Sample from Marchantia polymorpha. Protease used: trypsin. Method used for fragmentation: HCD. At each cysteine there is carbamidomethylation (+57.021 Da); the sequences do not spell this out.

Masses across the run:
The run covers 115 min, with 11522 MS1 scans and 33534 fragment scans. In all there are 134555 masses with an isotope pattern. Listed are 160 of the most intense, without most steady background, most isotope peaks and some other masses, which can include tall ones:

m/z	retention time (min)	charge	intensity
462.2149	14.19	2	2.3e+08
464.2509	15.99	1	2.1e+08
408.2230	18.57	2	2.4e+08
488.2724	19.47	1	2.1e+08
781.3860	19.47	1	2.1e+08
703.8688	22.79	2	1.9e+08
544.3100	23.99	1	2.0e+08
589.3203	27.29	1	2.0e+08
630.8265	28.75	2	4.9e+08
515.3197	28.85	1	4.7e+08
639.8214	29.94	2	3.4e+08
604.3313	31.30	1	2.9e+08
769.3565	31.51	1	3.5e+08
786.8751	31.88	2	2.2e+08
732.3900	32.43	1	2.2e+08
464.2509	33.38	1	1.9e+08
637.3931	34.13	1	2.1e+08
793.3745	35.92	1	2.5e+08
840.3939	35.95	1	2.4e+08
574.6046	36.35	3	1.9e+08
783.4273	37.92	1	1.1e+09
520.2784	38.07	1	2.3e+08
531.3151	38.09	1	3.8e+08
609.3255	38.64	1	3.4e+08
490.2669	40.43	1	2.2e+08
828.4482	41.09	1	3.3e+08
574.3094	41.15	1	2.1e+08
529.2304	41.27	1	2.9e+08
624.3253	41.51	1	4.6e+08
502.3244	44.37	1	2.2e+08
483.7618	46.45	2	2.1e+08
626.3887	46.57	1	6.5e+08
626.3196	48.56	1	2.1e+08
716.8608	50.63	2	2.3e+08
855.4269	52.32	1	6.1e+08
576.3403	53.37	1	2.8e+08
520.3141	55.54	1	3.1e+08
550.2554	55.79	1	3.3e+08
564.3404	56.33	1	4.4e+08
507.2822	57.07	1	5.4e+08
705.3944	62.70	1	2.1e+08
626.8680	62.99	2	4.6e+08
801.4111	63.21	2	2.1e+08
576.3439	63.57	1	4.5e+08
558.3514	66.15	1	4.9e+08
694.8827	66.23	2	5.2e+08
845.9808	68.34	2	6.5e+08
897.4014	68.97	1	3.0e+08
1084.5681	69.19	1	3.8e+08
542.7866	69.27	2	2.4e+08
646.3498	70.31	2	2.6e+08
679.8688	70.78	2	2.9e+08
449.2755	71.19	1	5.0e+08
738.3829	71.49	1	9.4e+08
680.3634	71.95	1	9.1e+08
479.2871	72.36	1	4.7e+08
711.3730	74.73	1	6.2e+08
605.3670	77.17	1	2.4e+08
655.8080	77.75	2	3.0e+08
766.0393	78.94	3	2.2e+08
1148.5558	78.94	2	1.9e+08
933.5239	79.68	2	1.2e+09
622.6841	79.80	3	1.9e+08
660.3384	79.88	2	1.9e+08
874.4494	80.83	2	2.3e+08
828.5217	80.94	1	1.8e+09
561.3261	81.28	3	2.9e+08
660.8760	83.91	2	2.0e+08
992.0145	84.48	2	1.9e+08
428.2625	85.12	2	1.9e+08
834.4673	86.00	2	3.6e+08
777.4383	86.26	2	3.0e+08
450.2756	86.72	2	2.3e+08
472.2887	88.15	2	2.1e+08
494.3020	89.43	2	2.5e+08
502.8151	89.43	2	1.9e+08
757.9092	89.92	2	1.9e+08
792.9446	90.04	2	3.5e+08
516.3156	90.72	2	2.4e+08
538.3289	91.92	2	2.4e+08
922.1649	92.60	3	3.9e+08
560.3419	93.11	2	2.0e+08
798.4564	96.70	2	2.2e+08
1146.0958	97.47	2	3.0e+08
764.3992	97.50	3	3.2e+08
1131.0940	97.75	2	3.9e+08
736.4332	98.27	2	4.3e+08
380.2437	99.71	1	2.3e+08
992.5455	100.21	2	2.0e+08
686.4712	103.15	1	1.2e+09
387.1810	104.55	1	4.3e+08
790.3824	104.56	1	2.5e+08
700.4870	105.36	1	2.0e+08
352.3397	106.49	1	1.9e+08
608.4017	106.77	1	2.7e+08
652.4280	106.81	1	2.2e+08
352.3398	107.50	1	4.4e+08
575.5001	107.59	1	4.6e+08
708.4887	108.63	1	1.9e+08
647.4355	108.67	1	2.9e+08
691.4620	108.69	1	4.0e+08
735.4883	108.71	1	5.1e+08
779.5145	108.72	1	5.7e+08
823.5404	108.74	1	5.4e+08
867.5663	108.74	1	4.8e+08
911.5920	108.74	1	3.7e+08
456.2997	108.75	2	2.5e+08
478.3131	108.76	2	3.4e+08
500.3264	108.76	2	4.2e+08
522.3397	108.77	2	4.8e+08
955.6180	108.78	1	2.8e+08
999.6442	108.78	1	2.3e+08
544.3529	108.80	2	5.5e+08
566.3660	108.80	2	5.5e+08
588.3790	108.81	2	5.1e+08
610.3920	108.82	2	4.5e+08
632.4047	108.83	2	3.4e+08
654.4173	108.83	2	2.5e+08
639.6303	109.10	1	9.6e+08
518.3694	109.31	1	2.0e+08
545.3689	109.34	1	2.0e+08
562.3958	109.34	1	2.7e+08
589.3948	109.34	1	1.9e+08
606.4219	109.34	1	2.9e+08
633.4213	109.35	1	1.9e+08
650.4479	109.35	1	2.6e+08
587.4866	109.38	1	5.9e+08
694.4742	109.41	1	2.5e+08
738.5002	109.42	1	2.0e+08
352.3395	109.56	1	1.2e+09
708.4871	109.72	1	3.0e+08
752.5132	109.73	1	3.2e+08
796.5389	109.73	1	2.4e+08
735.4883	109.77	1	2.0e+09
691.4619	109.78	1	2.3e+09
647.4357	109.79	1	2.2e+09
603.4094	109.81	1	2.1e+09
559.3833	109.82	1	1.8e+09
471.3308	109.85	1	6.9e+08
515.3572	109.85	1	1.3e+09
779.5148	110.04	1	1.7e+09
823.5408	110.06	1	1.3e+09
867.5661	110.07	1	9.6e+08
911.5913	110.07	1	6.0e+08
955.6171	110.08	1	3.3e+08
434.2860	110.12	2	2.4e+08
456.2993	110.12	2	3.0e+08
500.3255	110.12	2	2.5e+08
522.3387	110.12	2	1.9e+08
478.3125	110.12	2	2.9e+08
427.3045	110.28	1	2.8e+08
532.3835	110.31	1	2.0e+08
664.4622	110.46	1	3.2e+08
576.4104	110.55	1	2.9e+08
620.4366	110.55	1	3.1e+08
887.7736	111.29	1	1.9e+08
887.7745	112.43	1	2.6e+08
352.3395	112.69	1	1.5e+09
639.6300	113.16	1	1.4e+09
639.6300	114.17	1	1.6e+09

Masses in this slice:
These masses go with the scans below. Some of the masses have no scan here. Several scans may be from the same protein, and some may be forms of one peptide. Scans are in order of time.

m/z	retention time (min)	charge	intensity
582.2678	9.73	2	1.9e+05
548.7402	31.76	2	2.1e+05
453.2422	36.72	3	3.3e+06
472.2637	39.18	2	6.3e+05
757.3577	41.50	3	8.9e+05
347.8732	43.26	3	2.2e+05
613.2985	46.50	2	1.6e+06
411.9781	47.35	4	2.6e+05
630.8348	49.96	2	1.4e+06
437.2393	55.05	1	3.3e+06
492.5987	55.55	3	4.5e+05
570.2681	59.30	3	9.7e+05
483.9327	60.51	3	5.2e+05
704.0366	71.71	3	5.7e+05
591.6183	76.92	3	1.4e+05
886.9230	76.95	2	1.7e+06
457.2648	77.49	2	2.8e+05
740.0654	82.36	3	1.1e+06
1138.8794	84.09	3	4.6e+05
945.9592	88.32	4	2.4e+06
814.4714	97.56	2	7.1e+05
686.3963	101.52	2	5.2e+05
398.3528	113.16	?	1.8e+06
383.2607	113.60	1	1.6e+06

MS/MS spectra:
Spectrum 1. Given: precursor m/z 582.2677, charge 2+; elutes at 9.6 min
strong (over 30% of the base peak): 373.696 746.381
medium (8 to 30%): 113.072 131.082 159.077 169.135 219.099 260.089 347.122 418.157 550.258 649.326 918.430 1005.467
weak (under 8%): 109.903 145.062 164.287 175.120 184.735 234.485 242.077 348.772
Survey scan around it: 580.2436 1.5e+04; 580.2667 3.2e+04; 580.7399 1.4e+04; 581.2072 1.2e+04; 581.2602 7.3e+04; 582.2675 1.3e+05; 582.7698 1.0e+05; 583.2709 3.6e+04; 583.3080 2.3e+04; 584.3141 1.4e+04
Peptide: ASSGDPVSNSSR 99%
Source protein: LsmAD domain-containing protein (Mp_7g15450, A0AAF6BZX9)
Assignments: 746.38 is y7 | 373.70 is y7++ | 550.26 is y5 | 260.09 is int(SGD) | 159.08 is b2 | 418.16 is b5 | 131.08 is a2 | 1005.47 is y10 | 347.12 is int(SSGD) | 918.43 is y9 | 649.33 is y6 | 242.08 is int(SGD-H2O) | 145.06 is int(SG) | 175.12 is y1

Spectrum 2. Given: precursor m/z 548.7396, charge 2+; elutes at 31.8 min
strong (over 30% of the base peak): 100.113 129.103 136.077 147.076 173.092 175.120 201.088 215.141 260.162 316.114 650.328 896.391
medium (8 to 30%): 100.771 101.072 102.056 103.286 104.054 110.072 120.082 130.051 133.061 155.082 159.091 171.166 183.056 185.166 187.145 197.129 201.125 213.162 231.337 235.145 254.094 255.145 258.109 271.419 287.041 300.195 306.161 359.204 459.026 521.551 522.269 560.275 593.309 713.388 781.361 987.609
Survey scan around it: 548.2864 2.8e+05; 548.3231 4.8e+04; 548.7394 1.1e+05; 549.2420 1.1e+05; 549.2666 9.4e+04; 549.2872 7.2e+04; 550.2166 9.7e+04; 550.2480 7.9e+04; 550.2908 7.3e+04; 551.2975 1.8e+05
Peptide: AEDMGAYSPR 99%
Source protein: Metallo-beta-lactamase domain-containing protein (Mp_3g10830, A0AAF6AZH6)
Assignments: 173.09 is a2 | 650.33 is y6 | 316.11 is b3 | 896.39 is y8 | 175.12 is y1 | 201.09 is b2 | 136.08 is Imm-Y | 522.27 is y4 | 359.20 is y3 | 102.06 is Imm-E | 781.36 is y7 | 593.31 is y5 | 104.05 is Imm-M | 255.15 is y2-NH3

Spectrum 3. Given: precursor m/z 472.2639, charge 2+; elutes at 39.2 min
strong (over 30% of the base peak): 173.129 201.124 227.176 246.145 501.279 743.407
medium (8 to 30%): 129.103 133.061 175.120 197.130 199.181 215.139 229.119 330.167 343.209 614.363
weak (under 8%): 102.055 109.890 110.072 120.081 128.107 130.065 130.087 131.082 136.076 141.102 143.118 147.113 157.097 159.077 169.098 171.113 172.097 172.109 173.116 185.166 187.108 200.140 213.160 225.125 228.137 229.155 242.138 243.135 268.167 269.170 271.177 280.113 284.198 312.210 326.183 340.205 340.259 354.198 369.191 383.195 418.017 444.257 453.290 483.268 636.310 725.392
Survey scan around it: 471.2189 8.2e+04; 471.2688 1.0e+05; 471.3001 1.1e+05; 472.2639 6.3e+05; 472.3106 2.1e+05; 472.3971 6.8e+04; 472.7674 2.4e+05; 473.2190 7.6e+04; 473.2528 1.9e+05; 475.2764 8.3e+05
Peptide: SIEIGTPAR 99%
Source protein: Peptidase A1 domain-containing protein (AXG93_1962s1490, A0A176WG21)
Assignments: 173.13 is a2 | 743.41 is y7 | 201.12 is b2 | 501.28 is y5 | 614.36 is y6 | 330.17 is b3 | 343.21 is y3 | 215.14 is int(IE-CO) | 175.12 is y1 | 326.18 is y3-NH3 | 725.39 is y7-H2O | 169.10 is int(PA) | 102.06 is Imm-E | 483.27 is y5-H2O | 131.08 is int(GT-CO) | 171.11 is int(IG) | 444.26 is y4 | 243.14 is int(IE) | 141.10 is int(PA-CO) | 159.08 is int(GT) | 143.12 is int(IG-CO) | 242.14 is y5-H2O++ | 225.13 is int(IE-H2O)

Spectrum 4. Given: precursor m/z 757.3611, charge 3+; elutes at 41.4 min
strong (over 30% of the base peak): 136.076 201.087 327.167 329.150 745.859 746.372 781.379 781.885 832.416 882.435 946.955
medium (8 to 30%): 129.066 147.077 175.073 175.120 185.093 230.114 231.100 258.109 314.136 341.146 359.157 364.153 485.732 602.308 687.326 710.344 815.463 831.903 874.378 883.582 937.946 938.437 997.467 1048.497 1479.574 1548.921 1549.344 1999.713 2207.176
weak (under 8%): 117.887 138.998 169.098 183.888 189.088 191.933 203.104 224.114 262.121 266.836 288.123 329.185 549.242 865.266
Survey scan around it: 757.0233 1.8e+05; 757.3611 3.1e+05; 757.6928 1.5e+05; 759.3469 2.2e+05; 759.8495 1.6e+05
Peptide: SSTTETTAATDAATSASEAPSRR with an M+1 precursor 90%
Source protein: Metallo-beta-lactamase domain-containing protein (Mp_3g10830, A0AAF6AZH6)
Assignments: 882.44 is y18++ | 781.89 is y16++ isotope | 946.96 is y19++ | 745.86 is y15++ | 781.38 is y16++ | 831.90 is y17++ | 602.31 is y12++ | 997.47 is y20++ | 258.11 is b3-H2O | 710.34 is y14++ | 359.16 is b4-H2O | 938.44 is y19-NH3++ | 175.12 is y1 | 147.08 is a2 | 175.07 is b2 | 937.95 is y19-H2O++

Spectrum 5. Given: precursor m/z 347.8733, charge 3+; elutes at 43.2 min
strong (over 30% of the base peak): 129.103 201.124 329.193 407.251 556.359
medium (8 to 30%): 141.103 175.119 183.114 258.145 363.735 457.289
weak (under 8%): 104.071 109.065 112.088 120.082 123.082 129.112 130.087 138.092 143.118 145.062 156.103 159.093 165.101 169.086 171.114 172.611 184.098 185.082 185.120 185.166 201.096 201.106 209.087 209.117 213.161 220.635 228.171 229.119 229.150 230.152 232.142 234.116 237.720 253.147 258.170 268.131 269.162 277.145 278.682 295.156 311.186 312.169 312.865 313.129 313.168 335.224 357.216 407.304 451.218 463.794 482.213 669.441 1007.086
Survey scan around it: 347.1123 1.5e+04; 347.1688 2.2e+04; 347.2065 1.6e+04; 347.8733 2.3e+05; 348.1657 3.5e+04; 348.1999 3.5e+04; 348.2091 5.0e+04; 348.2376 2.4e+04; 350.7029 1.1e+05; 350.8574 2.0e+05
Peptide: DLSGIVKPGR 99%
Source protein: ABC transporter domain-containing protein (AXG93_1200s1780, A0A176WM44)
Assignments: 201.12 is a2 | 329.19 is y3 | 556.36 is y5 | 407.25 is y8++ | 457.29 is y4 | 258.15 is int(LSG) | 363.74 is y7++ | 175.12 is y1 | 228.17 is int(VK) | 229.12 is b2 | 143.12 is int(GI-CO) | 335.22 is y6++ | 278.68 is y5++ | 312.17 is y3-NH3 | 145.06 is int(SG) | 165.10 is y3++ | 229.15 is y4++ | 171.11 is int(GI) | 232.14 is y2 | 463.79 is y9++ | 112.09 is Imm-R-NH3 | 669.44 is y6 | 357.22 is b7++ | 220.64 is y4-NH3++ | 185.17 is int(IV-CO) | 311.19 is y3-H2O | 213.16 is int(IV)

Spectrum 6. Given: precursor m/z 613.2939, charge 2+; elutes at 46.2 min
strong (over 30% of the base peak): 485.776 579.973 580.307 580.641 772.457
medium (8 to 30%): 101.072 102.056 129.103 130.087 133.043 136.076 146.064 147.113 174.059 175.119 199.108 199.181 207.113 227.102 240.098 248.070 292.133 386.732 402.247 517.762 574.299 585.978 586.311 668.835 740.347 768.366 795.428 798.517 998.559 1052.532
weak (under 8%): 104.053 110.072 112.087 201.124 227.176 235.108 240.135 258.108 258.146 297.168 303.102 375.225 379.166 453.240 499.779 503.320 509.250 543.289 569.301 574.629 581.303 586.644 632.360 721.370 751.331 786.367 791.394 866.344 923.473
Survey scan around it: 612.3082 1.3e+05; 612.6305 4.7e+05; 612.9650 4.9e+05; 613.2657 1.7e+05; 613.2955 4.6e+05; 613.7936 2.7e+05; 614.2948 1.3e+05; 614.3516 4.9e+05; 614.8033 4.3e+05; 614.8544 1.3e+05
Peptide: [+42.0106]-MEQYEKVEK 99%
Source protein: cyclin-dependent kinase (AXG93_1027s1100, A0A176W1S0)
Assignments: 146.06 is a1 | 129.10 is y1-H2O | 102.06 is Imm-E | 147.11 is y1 | 174.06 is b1 | 795.43 is y6 | 517.76 is y8-H2O++ | 136.08 is Imm-Y | 130.09 is y1-NH3 | 101.07 is Imm-Q | 1052.53 is y8 | 104.05 is Imm-M | 632.36 is y5 | 258.15 is y2-H2O | 503.32 is y4 | 303.10 is b2 | 375.23 is y3 | 453.24 is y7-H2O++

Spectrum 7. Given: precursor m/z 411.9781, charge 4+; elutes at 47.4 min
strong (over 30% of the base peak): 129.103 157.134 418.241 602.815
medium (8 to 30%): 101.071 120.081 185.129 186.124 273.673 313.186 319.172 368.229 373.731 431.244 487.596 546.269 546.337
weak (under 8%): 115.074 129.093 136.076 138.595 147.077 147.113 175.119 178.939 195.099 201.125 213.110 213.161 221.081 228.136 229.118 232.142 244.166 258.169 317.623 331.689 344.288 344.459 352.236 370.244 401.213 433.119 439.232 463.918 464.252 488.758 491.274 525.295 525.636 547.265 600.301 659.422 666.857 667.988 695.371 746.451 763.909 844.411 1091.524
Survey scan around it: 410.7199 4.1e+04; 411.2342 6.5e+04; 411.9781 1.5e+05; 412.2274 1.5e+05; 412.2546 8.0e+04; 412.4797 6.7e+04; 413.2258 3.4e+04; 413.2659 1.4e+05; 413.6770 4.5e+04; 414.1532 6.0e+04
Peptide: ALAGKLDDDSLKVSGR 99%
Source protein: ABC transporter domain-containing protein (AXG93_1200s1780, A0A176WM44)
Assignments: 157.13 is a2 | 602.82 is y11++ | 418.24 is y4 | 313.19 is b4 | 185.13 is b2 | 319.17 is y3 | 487.60 is y14+++ | 186.12 is int(GK) | 546.34 is y5 | 431.24 is y8++ | 546.27 is y10++ | 373.73 is y7++ | 273.67 is y5++ | 464.25 is y13+++ isotope | 488.76 is y9++ | 201.13 is int(SL) | 463.92 is y13+++ | 175.12 is y1 | 370.24 is int(LAGK) | 525.30 is y15+++ | 746.45 is y7 | 659.42 is y6 | 695.37 is y13++ | 666.86 is y12++ | 433.12 is int(DDDS) | 401.21 is y4-NH3 | 1091.52 is y10 | 232.14 is y2 | 229.12 is int(LD)

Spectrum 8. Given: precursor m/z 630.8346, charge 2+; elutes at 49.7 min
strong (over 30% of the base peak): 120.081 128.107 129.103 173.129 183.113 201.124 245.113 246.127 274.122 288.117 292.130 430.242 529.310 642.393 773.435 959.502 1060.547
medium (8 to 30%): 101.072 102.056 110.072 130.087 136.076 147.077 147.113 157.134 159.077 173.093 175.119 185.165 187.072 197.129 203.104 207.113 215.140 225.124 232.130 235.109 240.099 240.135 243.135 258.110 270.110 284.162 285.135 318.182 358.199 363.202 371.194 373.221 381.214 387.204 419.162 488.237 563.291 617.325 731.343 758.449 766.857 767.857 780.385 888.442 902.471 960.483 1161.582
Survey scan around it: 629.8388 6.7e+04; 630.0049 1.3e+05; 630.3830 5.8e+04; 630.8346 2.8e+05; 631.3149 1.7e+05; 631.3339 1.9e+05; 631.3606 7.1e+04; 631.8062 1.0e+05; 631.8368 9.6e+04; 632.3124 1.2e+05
Peptide: VTTGEMIVGPTR 99%
Source protein: ABC transporter domain-containing protein (AXG93_1200s1780, A0A176WM44)
Assignments: 430.24 is y4 | 529.31 is y5 | 1060.55 is y10 | 173.13 is a2 | 201.12 is b2 | 773.44 is y7 | 959.50 is y9 | 642.39 is y6 | 288.12 is int(TGE) | 183.11 is b2-H2O | 175.12 is y1 | 102.06 is Imm-E | 373.22 is y3 | 902.47 is y8 | 284.16 is b3-H2O | 488.24 is b5 | 159.08 is int(TG) | 203.10 is int(TT) | 187.07 is int(GE) | 888.44 is b9 | 419.16 is int(TGEM) | 270.11 is int(TGE-H2O) | 1161.58 is y11

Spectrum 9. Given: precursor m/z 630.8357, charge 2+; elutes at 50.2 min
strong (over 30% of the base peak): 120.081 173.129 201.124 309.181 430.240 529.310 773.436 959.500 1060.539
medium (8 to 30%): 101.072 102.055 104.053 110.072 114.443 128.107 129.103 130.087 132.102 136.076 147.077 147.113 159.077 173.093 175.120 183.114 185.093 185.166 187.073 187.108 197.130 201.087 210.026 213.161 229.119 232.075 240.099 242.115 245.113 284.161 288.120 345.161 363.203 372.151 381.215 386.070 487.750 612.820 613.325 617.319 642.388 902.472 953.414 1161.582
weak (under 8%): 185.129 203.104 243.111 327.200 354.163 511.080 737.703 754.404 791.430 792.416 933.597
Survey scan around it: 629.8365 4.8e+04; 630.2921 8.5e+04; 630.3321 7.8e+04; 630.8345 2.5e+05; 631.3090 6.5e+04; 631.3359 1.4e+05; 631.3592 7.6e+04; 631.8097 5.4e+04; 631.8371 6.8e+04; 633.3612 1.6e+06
Same precursor as scan 8. The peaks in common include scan 8's y4, y5, y6, y7, y8, y9, y10 and y11.
Peptide: VTTGEMIVGPTR 99%
Source protein: ABC transporter domain-containing protein (AXG93_1200s1780, A0A176WM44)
Assignments: 430.24 is y4 | 529.31 is y5 | 1060.54 is y10 | 201.12 is b2 | 773.44 is y7 | 173.13 is a2 | 959.50 is y9 | 642.39 is y6 | 102.06 is Imm-E | 288.12 is int(TGE) | 175.12 is y1 | 284.16 is b3-H2O | 183.11 is b2-H2O | 902.47 is y8 | 104.05 is Imm-M | 1161.58 is y11

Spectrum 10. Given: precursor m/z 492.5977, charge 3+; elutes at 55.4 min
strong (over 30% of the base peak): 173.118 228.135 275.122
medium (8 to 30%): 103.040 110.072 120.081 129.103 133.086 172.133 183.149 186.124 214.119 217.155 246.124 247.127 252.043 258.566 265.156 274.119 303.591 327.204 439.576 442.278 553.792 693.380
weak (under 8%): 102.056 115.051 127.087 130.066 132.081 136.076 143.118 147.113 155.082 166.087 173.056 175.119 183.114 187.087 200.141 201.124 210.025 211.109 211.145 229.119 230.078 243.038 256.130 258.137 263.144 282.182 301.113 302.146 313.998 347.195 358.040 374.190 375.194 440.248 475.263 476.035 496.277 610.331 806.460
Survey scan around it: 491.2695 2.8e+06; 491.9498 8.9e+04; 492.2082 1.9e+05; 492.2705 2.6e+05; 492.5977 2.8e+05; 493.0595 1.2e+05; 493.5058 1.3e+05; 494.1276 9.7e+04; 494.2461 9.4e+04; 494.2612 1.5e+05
Peptide: TGPLDGGALGGHPGLR with an M+1 precursor 99%
Source protein: Uncharacterized protein (Mp_7g03290, A0AAF6BVP6)
Assignments: 228.14 is a3 | 173.12 is y3++ | 693.38 is y7 | 442.28 is y4 | 553.79 is y12++ | 110.07 is Imm-H | 439.58 is y14+++ | 496.28 is y11++ | 230.08 is int(DGG) | 256.13 is b3 | 610.33 is y13++ | 301.11 is int(DGGA) | 175.12 is y1 | 806.46 is y8 | 347.20 is y7++

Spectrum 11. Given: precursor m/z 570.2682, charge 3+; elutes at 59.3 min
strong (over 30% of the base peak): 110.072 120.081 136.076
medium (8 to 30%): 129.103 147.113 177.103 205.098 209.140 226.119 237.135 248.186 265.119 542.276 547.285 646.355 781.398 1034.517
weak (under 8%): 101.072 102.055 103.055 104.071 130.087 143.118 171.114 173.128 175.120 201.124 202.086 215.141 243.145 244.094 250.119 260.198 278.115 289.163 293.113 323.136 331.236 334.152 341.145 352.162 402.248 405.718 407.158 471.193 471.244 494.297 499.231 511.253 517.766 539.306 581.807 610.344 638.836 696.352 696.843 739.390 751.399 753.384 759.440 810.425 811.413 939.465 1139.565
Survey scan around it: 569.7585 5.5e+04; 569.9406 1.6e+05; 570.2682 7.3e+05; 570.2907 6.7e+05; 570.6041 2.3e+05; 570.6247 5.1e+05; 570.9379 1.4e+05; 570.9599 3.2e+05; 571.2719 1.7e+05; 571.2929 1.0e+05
Peptide: YENYSLEAEAHIGGR 99%
Source protein: ABC transporter domain-containing protein (AXG93_1200s1780, A0A176WM44)
Assignments: 136.08 is Imm-Y | 110.07 is Imm-H | 265.12 is a2 | 810.43 is y8 | 293.11 is b2 | 289.16 is y3 | 939.47 is y9 | 610.34 is y6 | 102.06 is Imm-E | 739.39 is y7 | 402.25 is y4 | 405.72 is y8++ | 175.12 is y1 | 407.16 is b3 | 539.31 is y5
Apparently also in the isolation window: FGLDNKPADQEYALK/3 at m/z 570.29, with 147.11 is y1 | 205.10 is b2 | 260.20 is y2 | 331.24 is y3 | 494.30 is y4 | 751.40 is y6 | 1034.52 is y9

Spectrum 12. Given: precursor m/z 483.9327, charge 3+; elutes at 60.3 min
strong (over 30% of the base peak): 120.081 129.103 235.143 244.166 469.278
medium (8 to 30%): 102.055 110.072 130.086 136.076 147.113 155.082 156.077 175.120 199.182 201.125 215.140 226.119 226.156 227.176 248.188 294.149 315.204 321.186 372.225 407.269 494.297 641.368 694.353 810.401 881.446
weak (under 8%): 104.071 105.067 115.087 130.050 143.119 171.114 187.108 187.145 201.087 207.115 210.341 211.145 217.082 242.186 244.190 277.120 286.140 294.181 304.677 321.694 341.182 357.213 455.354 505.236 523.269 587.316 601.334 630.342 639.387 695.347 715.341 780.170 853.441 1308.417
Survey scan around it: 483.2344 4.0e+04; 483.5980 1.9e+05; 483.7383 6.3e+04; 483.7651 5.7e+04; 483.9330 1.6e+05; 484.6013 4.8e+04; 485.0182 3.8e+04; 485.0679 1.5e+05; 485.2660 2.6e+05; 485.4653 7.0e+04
Peptide: LKEYFEAVPGAPK with an M+1 precursor 99%
Source protein: ABC transporter domain-containing protein (AXG93_1200s1780, A0A176WM44)
Assignments: 469.28 is y5 | 244.17 is y2 | 120.08 is Imm-F | 235.14 is y5++ | 129.10 is y1-H2O | 136.08 is Imm-Y | 147.11 is y1 | 881.45 is b7 | 226.16 is y2-H2O | 102.06 is Imm-E | 226.12 is int(PGA) | 372.23 is y4 | 155.08 is int(PG) | 130.09 is y1-NH3 | 315.20 is y3 | 810.40 is b6 | 341.18 is b5++ | 143.12 is int(AV-CO) | 201.09 is int(EA) | 171.11 is int(AV) | 639.39 is y7 | 277.12 is int(FE) | 242.19 is b2

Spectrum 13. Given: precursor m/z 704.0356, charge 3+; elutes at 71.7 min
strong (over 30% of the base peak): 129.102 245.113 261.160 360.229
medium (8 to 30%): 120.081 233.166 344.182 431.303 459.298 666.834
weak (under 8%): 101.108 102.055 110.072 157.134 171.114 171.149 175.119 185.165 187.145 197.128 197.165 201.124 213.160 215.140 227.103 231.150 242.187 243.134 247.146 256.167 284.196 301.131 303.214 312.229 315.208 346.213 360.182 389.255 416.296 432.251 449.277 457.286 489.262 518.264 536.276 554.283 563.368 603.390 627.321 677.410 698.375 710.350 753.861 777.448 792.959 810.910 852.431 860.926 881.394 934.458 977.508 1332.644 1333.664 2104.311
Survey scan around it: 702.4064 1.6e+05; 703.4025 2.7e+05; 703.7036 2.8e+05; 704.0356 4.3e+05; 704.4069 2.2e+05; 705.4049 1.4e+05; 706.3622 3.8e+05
Peptide: KLFTISSPEEDNANFLRK with an M+1 precursor 99%
Source protein: ABC transporter domain-containing protein (AXG93_1200s1780, A0A176WM44)
Assignments: 129.10 is y1-H2O | 120.08 is Imm-F | 666.83 is y11++ | 934.46 is y16++ | 102.06 is Imm-E | 242.19 is b2 | 753.86 is y13++ | 860.93 is y15++ | 1332.64 is y11 | 389.26 is b3 | 603.39 is b5 | 977.51 is y8 | 777.45 is b7 | 303.21 is y2 | 489.26 is y8++ | 416.30 is y3 | 677.41 is y5 | 852.43 is y15-NH3++ | 710.35 is y12++ | 101.11 is a1 | 563.37 is y4

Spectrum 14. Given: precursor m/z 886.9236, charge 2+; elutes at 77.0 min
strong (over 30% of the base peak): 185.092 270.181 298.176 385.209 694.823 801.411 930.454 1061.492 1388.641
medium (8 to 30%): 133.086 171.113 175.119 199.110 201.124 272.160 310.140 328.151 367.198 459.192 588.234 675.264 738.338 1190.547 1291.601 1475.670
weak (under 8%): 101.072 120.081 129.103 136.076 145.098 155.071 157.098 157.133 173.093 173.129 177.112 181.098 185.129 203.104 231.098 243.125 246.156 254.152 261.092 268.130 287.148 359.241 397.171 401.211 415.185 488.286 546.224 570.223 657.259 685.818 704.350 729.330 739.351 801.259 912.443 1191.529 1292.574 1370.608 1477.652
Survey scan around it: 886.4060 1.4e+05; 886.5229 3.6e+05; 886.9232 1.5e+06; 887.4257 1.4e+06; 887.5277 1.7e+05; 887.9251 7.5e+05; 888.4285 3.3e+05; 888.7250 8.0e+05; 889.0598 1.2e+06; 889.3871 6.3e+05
Peptide: [+42.0106]-AAISPTEMEPSEEIAR 99%
Source protein: ABC transporter domain-containing protein (AXG93_1200s1780, A0A176WM44)
Assignments: 801.41 is y7 | 298.18 is b3 | 1388.64 is y12 | 385.21 is b4 | 270.18 is a3 | 694.82 is y12++ | 185.09 is b2 | 1061.49 is y9 | 930.45 is y8 | 272.16 is int(AIS) | 1475.67 is y13 | 201.12 is int(IS) | 310.14 is int(PTE-H2O) | 588.23 is int(PTEME) | 328.15 is int(PTE) | 1190.55 is y10 | 738.34 is y13++ | 367.20 is b4-H2O | 175.12 is y1 | 171.11 is int(PT-CO) | 199.11 is int(PT) | 459.19 is int(PTEM) | 246.16 is y2 | 415.19 is int(SPTE) | 157.13 is int(AI-CO) | 359.24 is y3 | 488.29 is y4 | 181.10 is int(PT-H2O) | 203.10 is int(TE-CO) | 185.13 is int(AI) | 685.82 is y12-H2O++ | 157.10 is a2 | 254.15 is int(AIS-H2O) | 261.09 is int(EM) | 729.33 is y13-H2O++ | 912.44 is y8-H2O | 231.10 is int(TE) | 173.13 is int(IS-CO)

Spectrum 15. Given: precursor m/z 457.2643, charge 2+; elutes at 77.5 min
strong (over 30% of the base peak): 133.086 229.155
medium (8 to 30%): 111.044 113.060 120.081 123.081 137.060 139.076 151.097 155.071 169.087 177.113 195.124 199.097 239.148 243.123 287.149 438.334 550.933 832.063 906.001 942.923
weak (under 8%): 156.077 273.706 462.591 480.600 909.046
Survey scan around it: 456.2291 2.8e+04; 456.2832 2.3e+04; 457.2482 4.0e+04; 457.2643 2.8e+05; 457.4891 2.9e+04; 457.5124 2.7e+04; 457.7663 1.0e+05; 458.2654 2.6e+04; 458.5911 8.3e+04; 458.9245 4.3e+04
Peptide: RTRSSPIP 45%
Source protein: Sucrose transporter (AXG93_2550s1190, A0A176VNA3), if the peptide is right
Assignments: 229.16 is y2

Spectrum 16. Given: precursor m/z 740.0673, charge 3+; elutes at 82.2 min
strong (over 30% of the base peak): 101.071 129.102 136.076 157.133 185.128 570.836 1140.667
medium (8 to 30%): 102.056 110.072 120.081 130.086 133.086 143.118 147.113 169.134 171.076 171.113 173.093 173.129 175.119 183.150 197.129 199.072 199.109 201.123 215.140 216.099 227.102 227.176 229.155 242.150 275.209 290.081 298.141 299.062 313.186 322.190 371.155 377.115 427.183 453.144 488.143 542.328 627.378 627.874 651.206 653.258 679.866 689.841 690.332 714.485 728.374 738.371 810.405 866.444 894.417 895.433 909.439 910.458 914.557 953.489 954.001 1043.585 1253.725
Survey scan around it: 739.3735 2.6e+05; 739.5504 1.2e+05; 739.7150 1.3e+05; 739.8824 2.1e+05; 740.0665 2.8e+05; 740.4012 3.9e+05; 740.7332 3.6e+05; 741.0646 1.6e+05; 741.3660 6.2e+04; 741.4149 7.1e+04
Peptide: ALQSCEYLLPEAEGLGIVKK 90%
Source protein: Uncharacterized protein (Mp_7g03290, A0AAF6BVP6)
Assignments: 157.13 is a2 | 1140.67 is y11 | 129.10 is y1-H2O | 101.07 is Imm-Q | 570.84 is y11++ | 136.08 is Imm-Y | 185.13 is b2 | 102.06 is Imm-E | 313.19 is b3 | 914.56 is y9 | 147.11 is y1 | 298.14 is int(PEA) | 1253.73 is y12 | 714.49 is y7 | 953.49 is y17++ | 377.12 is int(SCE) | 275.21 is y2 | 627.87 is y12++ isotope | 453.14 is int(CEY) | 427.18 is int(PEAE) | 130.09 is y1-NH3 | 627.38 is y12++

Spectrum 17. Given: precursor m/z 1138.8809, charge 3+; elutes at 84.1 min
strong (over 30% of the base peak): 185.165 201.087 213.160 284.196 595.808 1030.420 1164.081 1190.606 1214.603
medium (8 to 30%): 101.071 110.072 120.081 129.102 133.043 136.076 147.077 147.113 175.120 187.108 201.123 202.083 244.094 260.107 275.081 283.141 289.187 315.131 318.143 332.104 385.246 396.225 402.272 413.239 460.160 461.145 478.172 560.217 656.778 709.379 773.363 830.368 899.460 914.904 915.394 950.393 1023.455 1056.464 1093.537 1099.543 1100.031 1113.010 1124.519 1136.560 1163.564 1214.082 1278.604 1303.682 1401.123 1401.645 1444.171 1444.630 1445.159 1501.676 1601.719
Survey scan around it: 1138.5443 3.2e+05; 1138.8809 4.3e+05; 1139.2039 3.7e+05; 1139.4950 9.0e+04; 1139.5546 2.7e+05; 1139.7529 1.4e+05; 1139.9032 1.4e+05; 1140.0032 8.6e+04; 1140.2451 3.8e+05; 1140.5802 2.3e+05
Peptide: LVAEN[+0.9840]SDEETGACQIHLQDIPGGTEAFELAAK 65%; LVAENSDEETGACQIHLQDIPGGTEAFELAAK with an M+1 precursor 20%
Deamidation and a 13C precursor both add about 1 Da.
Source protein: Uncharacterized protein (Mp_7g03290, A0AAF6BVP6)
Assignments (top candidate): 185.17 is a2 | 213.16 is b2 | 1190.61 is y12 | 284.20 is b3 | 595.81 is y12++ | 201.09 is int(AE) | 1163.56 is y22++ | 413.24 is b4 | 1214.08 is y23++ | 1278.60 is y24++ | 133.04 is Imm-C(cam) | 1113.01 is b20++ | 1303.68 is y13 | 1444.17 is y27++ | 289.19 is y3 | 1501.68 is y28++ | 244.09 is int(QD) | 402.27 is y4 | 1056.46 is b19++ | 120.08 is Imm-F | 147.11 is y1 | 1601.72 is y30++ | 1093.54 is y11 | 1099.54 is y20++ | 101.07 is Imm-Q | 385.25 is y4-NH3 | 129.10 is y1-H2O | 110.07 is Imm-H | 201.12 is y2-NH3

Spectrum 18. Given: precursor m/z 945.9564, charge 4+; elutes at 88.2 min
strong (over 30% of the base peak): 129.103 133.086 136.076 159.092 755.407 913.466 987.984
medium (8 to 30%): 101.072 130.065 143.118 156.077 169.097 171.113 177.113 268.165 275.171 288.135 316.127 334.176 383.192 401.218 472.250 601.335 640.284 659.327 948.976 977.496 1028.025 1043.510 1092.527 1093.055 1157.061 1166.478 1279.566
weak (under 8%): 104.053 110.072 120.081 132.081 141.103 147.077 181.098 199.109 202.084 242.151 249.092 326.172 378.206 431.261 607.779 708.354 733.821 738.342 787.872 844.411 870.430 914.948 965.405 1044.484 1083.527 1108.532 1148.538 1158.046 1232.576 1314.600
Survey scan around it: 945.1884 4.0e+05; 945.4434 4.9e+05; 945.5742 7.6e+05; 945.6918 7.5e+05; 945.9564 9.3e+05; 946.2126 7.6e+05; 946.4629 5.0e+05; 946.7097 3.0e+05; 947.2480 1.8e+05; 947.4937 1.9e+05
Peptide: no confident match

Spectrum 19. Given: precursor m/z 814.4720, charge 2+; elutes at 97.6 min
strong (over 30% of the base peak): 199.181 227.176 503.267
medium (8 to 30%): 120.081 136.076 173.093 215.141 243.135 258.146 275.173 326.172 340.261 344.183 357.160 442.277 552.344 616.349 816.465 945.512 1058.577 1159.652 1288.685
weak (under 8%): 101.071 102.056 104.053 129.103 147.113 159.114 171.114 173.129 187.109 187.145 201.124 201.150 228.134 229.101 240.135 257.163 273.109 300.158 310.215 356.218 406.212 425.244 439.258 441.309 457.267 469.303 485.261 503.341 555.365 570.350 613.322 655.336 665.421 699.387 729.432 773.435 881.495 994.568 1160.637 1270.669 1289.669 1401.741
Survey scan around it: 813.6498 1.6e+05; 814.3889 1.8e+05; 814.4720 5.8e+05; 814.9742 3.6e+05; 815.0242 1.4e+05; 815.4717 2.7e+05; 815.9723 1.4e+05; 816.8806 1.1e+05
Peptide: LLLETIESLLPMQK 99%
Source protein: Uncharacterized protein (Mp_7g03290, A0AAF6BVP6)
Assignments: 503.27 is y4 | 227.18 is b2 | 199.18 is a2 | 945.51 is y8 | 616.35 is y5 | 243.14 is int(LE) | 1288.69 is y11 | 816.47 is y7 | 1159.65 is y10 | 340.26 is b3 | 326.17 is int(LET-H2O) | 552.34 is b5-H2O | 357.16 is int(PMQ) | 215.14 is int(TI) | 344.18 is int(LET) | 1058.58 is y9 | 258.15 is y2-NH3 | 275.17 is y2 | 129.10 is y1-H2O | 457.27 is int(LLET) | 257.16 is y2-H2O | 469.30 is b4 | 729.43 is y6 | 570.35 is b5 | 229.10 is int(PM) | 356.22 is int(LLE) | 187.15 is int(TI-CO) | 147.11 is y1 | 104.05 is Imm-M | 1270.67 is y11-H2O | 665.42 is b6-H2O | 102.06 is Imm-E | 881.50 is b8-H2O | 201.12 is int(SL) | 441.31 is a4 | 101.07 is Imm-Q | 406.21 is y3 | 173.13 is int(SL-CO) | 994.57 is b9-H2O

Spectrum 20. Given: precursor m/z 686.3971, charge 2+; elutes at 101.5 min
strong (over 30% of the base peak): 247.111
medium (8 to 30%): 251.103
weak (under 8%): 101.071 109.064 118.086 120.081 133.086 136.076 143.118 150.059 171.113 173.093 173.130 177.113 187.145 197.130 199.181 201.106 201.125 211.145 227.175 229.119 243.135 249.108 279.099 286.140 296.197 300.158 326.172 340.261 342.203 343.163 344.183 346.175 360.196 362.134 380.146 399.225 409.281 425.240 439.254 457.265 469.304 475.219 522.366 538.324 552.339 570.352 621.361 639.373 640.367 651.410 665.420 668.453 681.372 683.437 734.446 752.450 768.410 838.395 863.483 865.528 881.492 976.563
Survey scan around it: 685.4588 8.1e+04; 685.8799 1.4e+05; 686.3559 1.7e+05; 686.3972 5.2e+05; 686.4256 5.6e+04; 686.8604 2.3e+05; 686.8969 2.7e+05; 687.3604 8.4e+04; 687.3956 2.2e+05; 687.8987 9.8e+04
Compared with scan 19, this peptide measures about 256.15 Da lighter. Shared peaks include scan 19's b2, b3, b4 and b5. Moved by the same mass: scan 19's y3 to 150.06 (y1 here), y4 to 247.11 (y2 here), y5 to 360.20 (y3 here).
Peptide: LLLETIESLLPM 99%
Source protein: Uncharacterized protein (Mp_7g03290, A0AAF6BVP6)
Assignments: 247.11 is y2 | 227.18 is b2 | 201.13 is int(SL) | 552.34 is b5-H2O | 199.18 is a2 | 665.42 is b6-H2O | 360.20 is y3 | 173.13 is int(SL-CO) | 243.14 is int(LE) | 326.17 is int(LET-H2O) | 683.44 is b6 | 344.18 is int(LET) | 469.30 is b4 | 340.26 is b3 | 570.35 is b5 | 211.15 is int(LP) | 457.27 is int(LLET) | 150.06 is y1

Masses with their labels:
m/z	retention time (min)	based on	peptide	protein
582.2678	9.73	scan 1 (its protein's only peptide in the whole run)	ASSGDPVSNSSR	LsmAD domain-containing protein (A0AAF6BZX9) (rests on one peptide)
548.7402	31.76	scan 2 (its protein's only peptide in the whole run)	AEDMGAYSPR	Metallo-beta-lactamase domain-containing protein (A0AAF6AZH6) (rests on one peptide)
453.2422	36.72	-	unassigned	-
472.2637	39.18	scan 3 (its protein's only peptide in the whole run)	SIEIGTPAR	Peptidase A1 domain-containing protein (A0A176WG21) (rests on one peptide)
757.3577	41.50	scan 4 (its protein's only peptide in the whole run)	SSTTETTAATDAATSASEAPSRR with an M+1 precursor	Metallo-beta-lactamase domain-containing protein (A0AAF6AZH6) (rests on one peptide)
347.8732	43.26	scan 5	DLSGIVKPGR	ABC transporter domain-containing protein (A0A176WM44)
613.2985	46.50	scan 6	[+42.0106]-MEQYEKVEK	cyclin-dependent kinase (A0A176W1S0)
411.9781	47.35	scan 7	ALAGKLDDDSLKVSGR	ABC transporter domain-containing protein (A0A176WM44)
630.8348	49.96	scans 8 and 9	VTTGEMIVGPTR	ABC transporter domain-containing protein (A0A176WM44)
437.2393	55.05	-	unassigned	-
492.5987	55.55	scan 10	TGPLDGGALGGHPGLR with an M+1 precursor	Uncharacterized protein (A0AAF6BVP6)
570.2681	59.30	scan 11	YENYSLEAEAHIGGR	ABC transporter domain-containing protein (A0A176WM44)
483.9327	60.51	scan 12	LKEYFEAVPGAPK with an M+1 precursor	ABC transporter domain-containing protein (A0A176WM44)
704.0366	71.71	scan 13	KLFTISSPEEDNANFLRK with an M+1 precursor	ABC transporter domain-containing protein (A0A176WM44)
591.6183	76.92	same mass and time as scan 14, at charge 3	[+42.0106]-AAISPTEMEPSEEIAR	ABC transporter domain-containing protein (A0A176WM44)
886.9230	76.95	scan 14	[+42.0106]-AAISPTEMEPSEEIAR	ABC transporter domain-containing protein (A0A176WM44)
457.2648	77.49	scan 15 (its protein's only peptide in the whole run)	RTRSSPIP (only a guess)	Sucrose transporter (A0A176VNA3), if the peptide is right (rests on one peptide)
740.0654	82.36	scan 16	ALQSCEYLLPEAEGLGIVKK	Uncharacterized protein (A0AAF6BVP6)
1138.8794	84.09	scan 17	LVAEN[+0.9840]SDEETGACQIHLQDIPGGTEAFELAAK (uncertain)	Uncharacterized protein (A0AAF6BVP6)
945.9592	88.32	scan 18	unassigned	-
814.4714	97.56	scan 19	LLLETIESLLPMQK	Uncharacterized protein (A0AAF6BVP6)
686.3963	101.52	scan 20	LLLETIESLLPM	Uncharacterized protein (A0AAF6BVP6)
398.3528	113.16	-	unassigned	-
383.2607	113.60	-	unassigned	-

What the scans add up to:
- Scans 2 and 4: 2 peptides of Metallo-beta-lactamase domain-containing protein (Mp_3g10830, A0AAF6AZH6). These scans cover residues 378-387 and 764-786 of its 895 residues.
- Scans 5, 7, 8, 9, 11, 12, 13 and 14: 7 peptides of ABC transporter domain-containing protein (AXG93_1200s1780, A0A176WM44). These scans cover residues 2-17, 117-134, 153-167, 202-211, 229-244, 365-376 and 1190-1202 of its 1566 residues.
- Scans 10, 16, 17, 19 and 20: 5 peptides of Uncharacterized protein (Mp_7g03290, A0AAF6BVP6). These scans cover residues 56-87, 144-163, 288-301 and 526-541 of its 662 residues.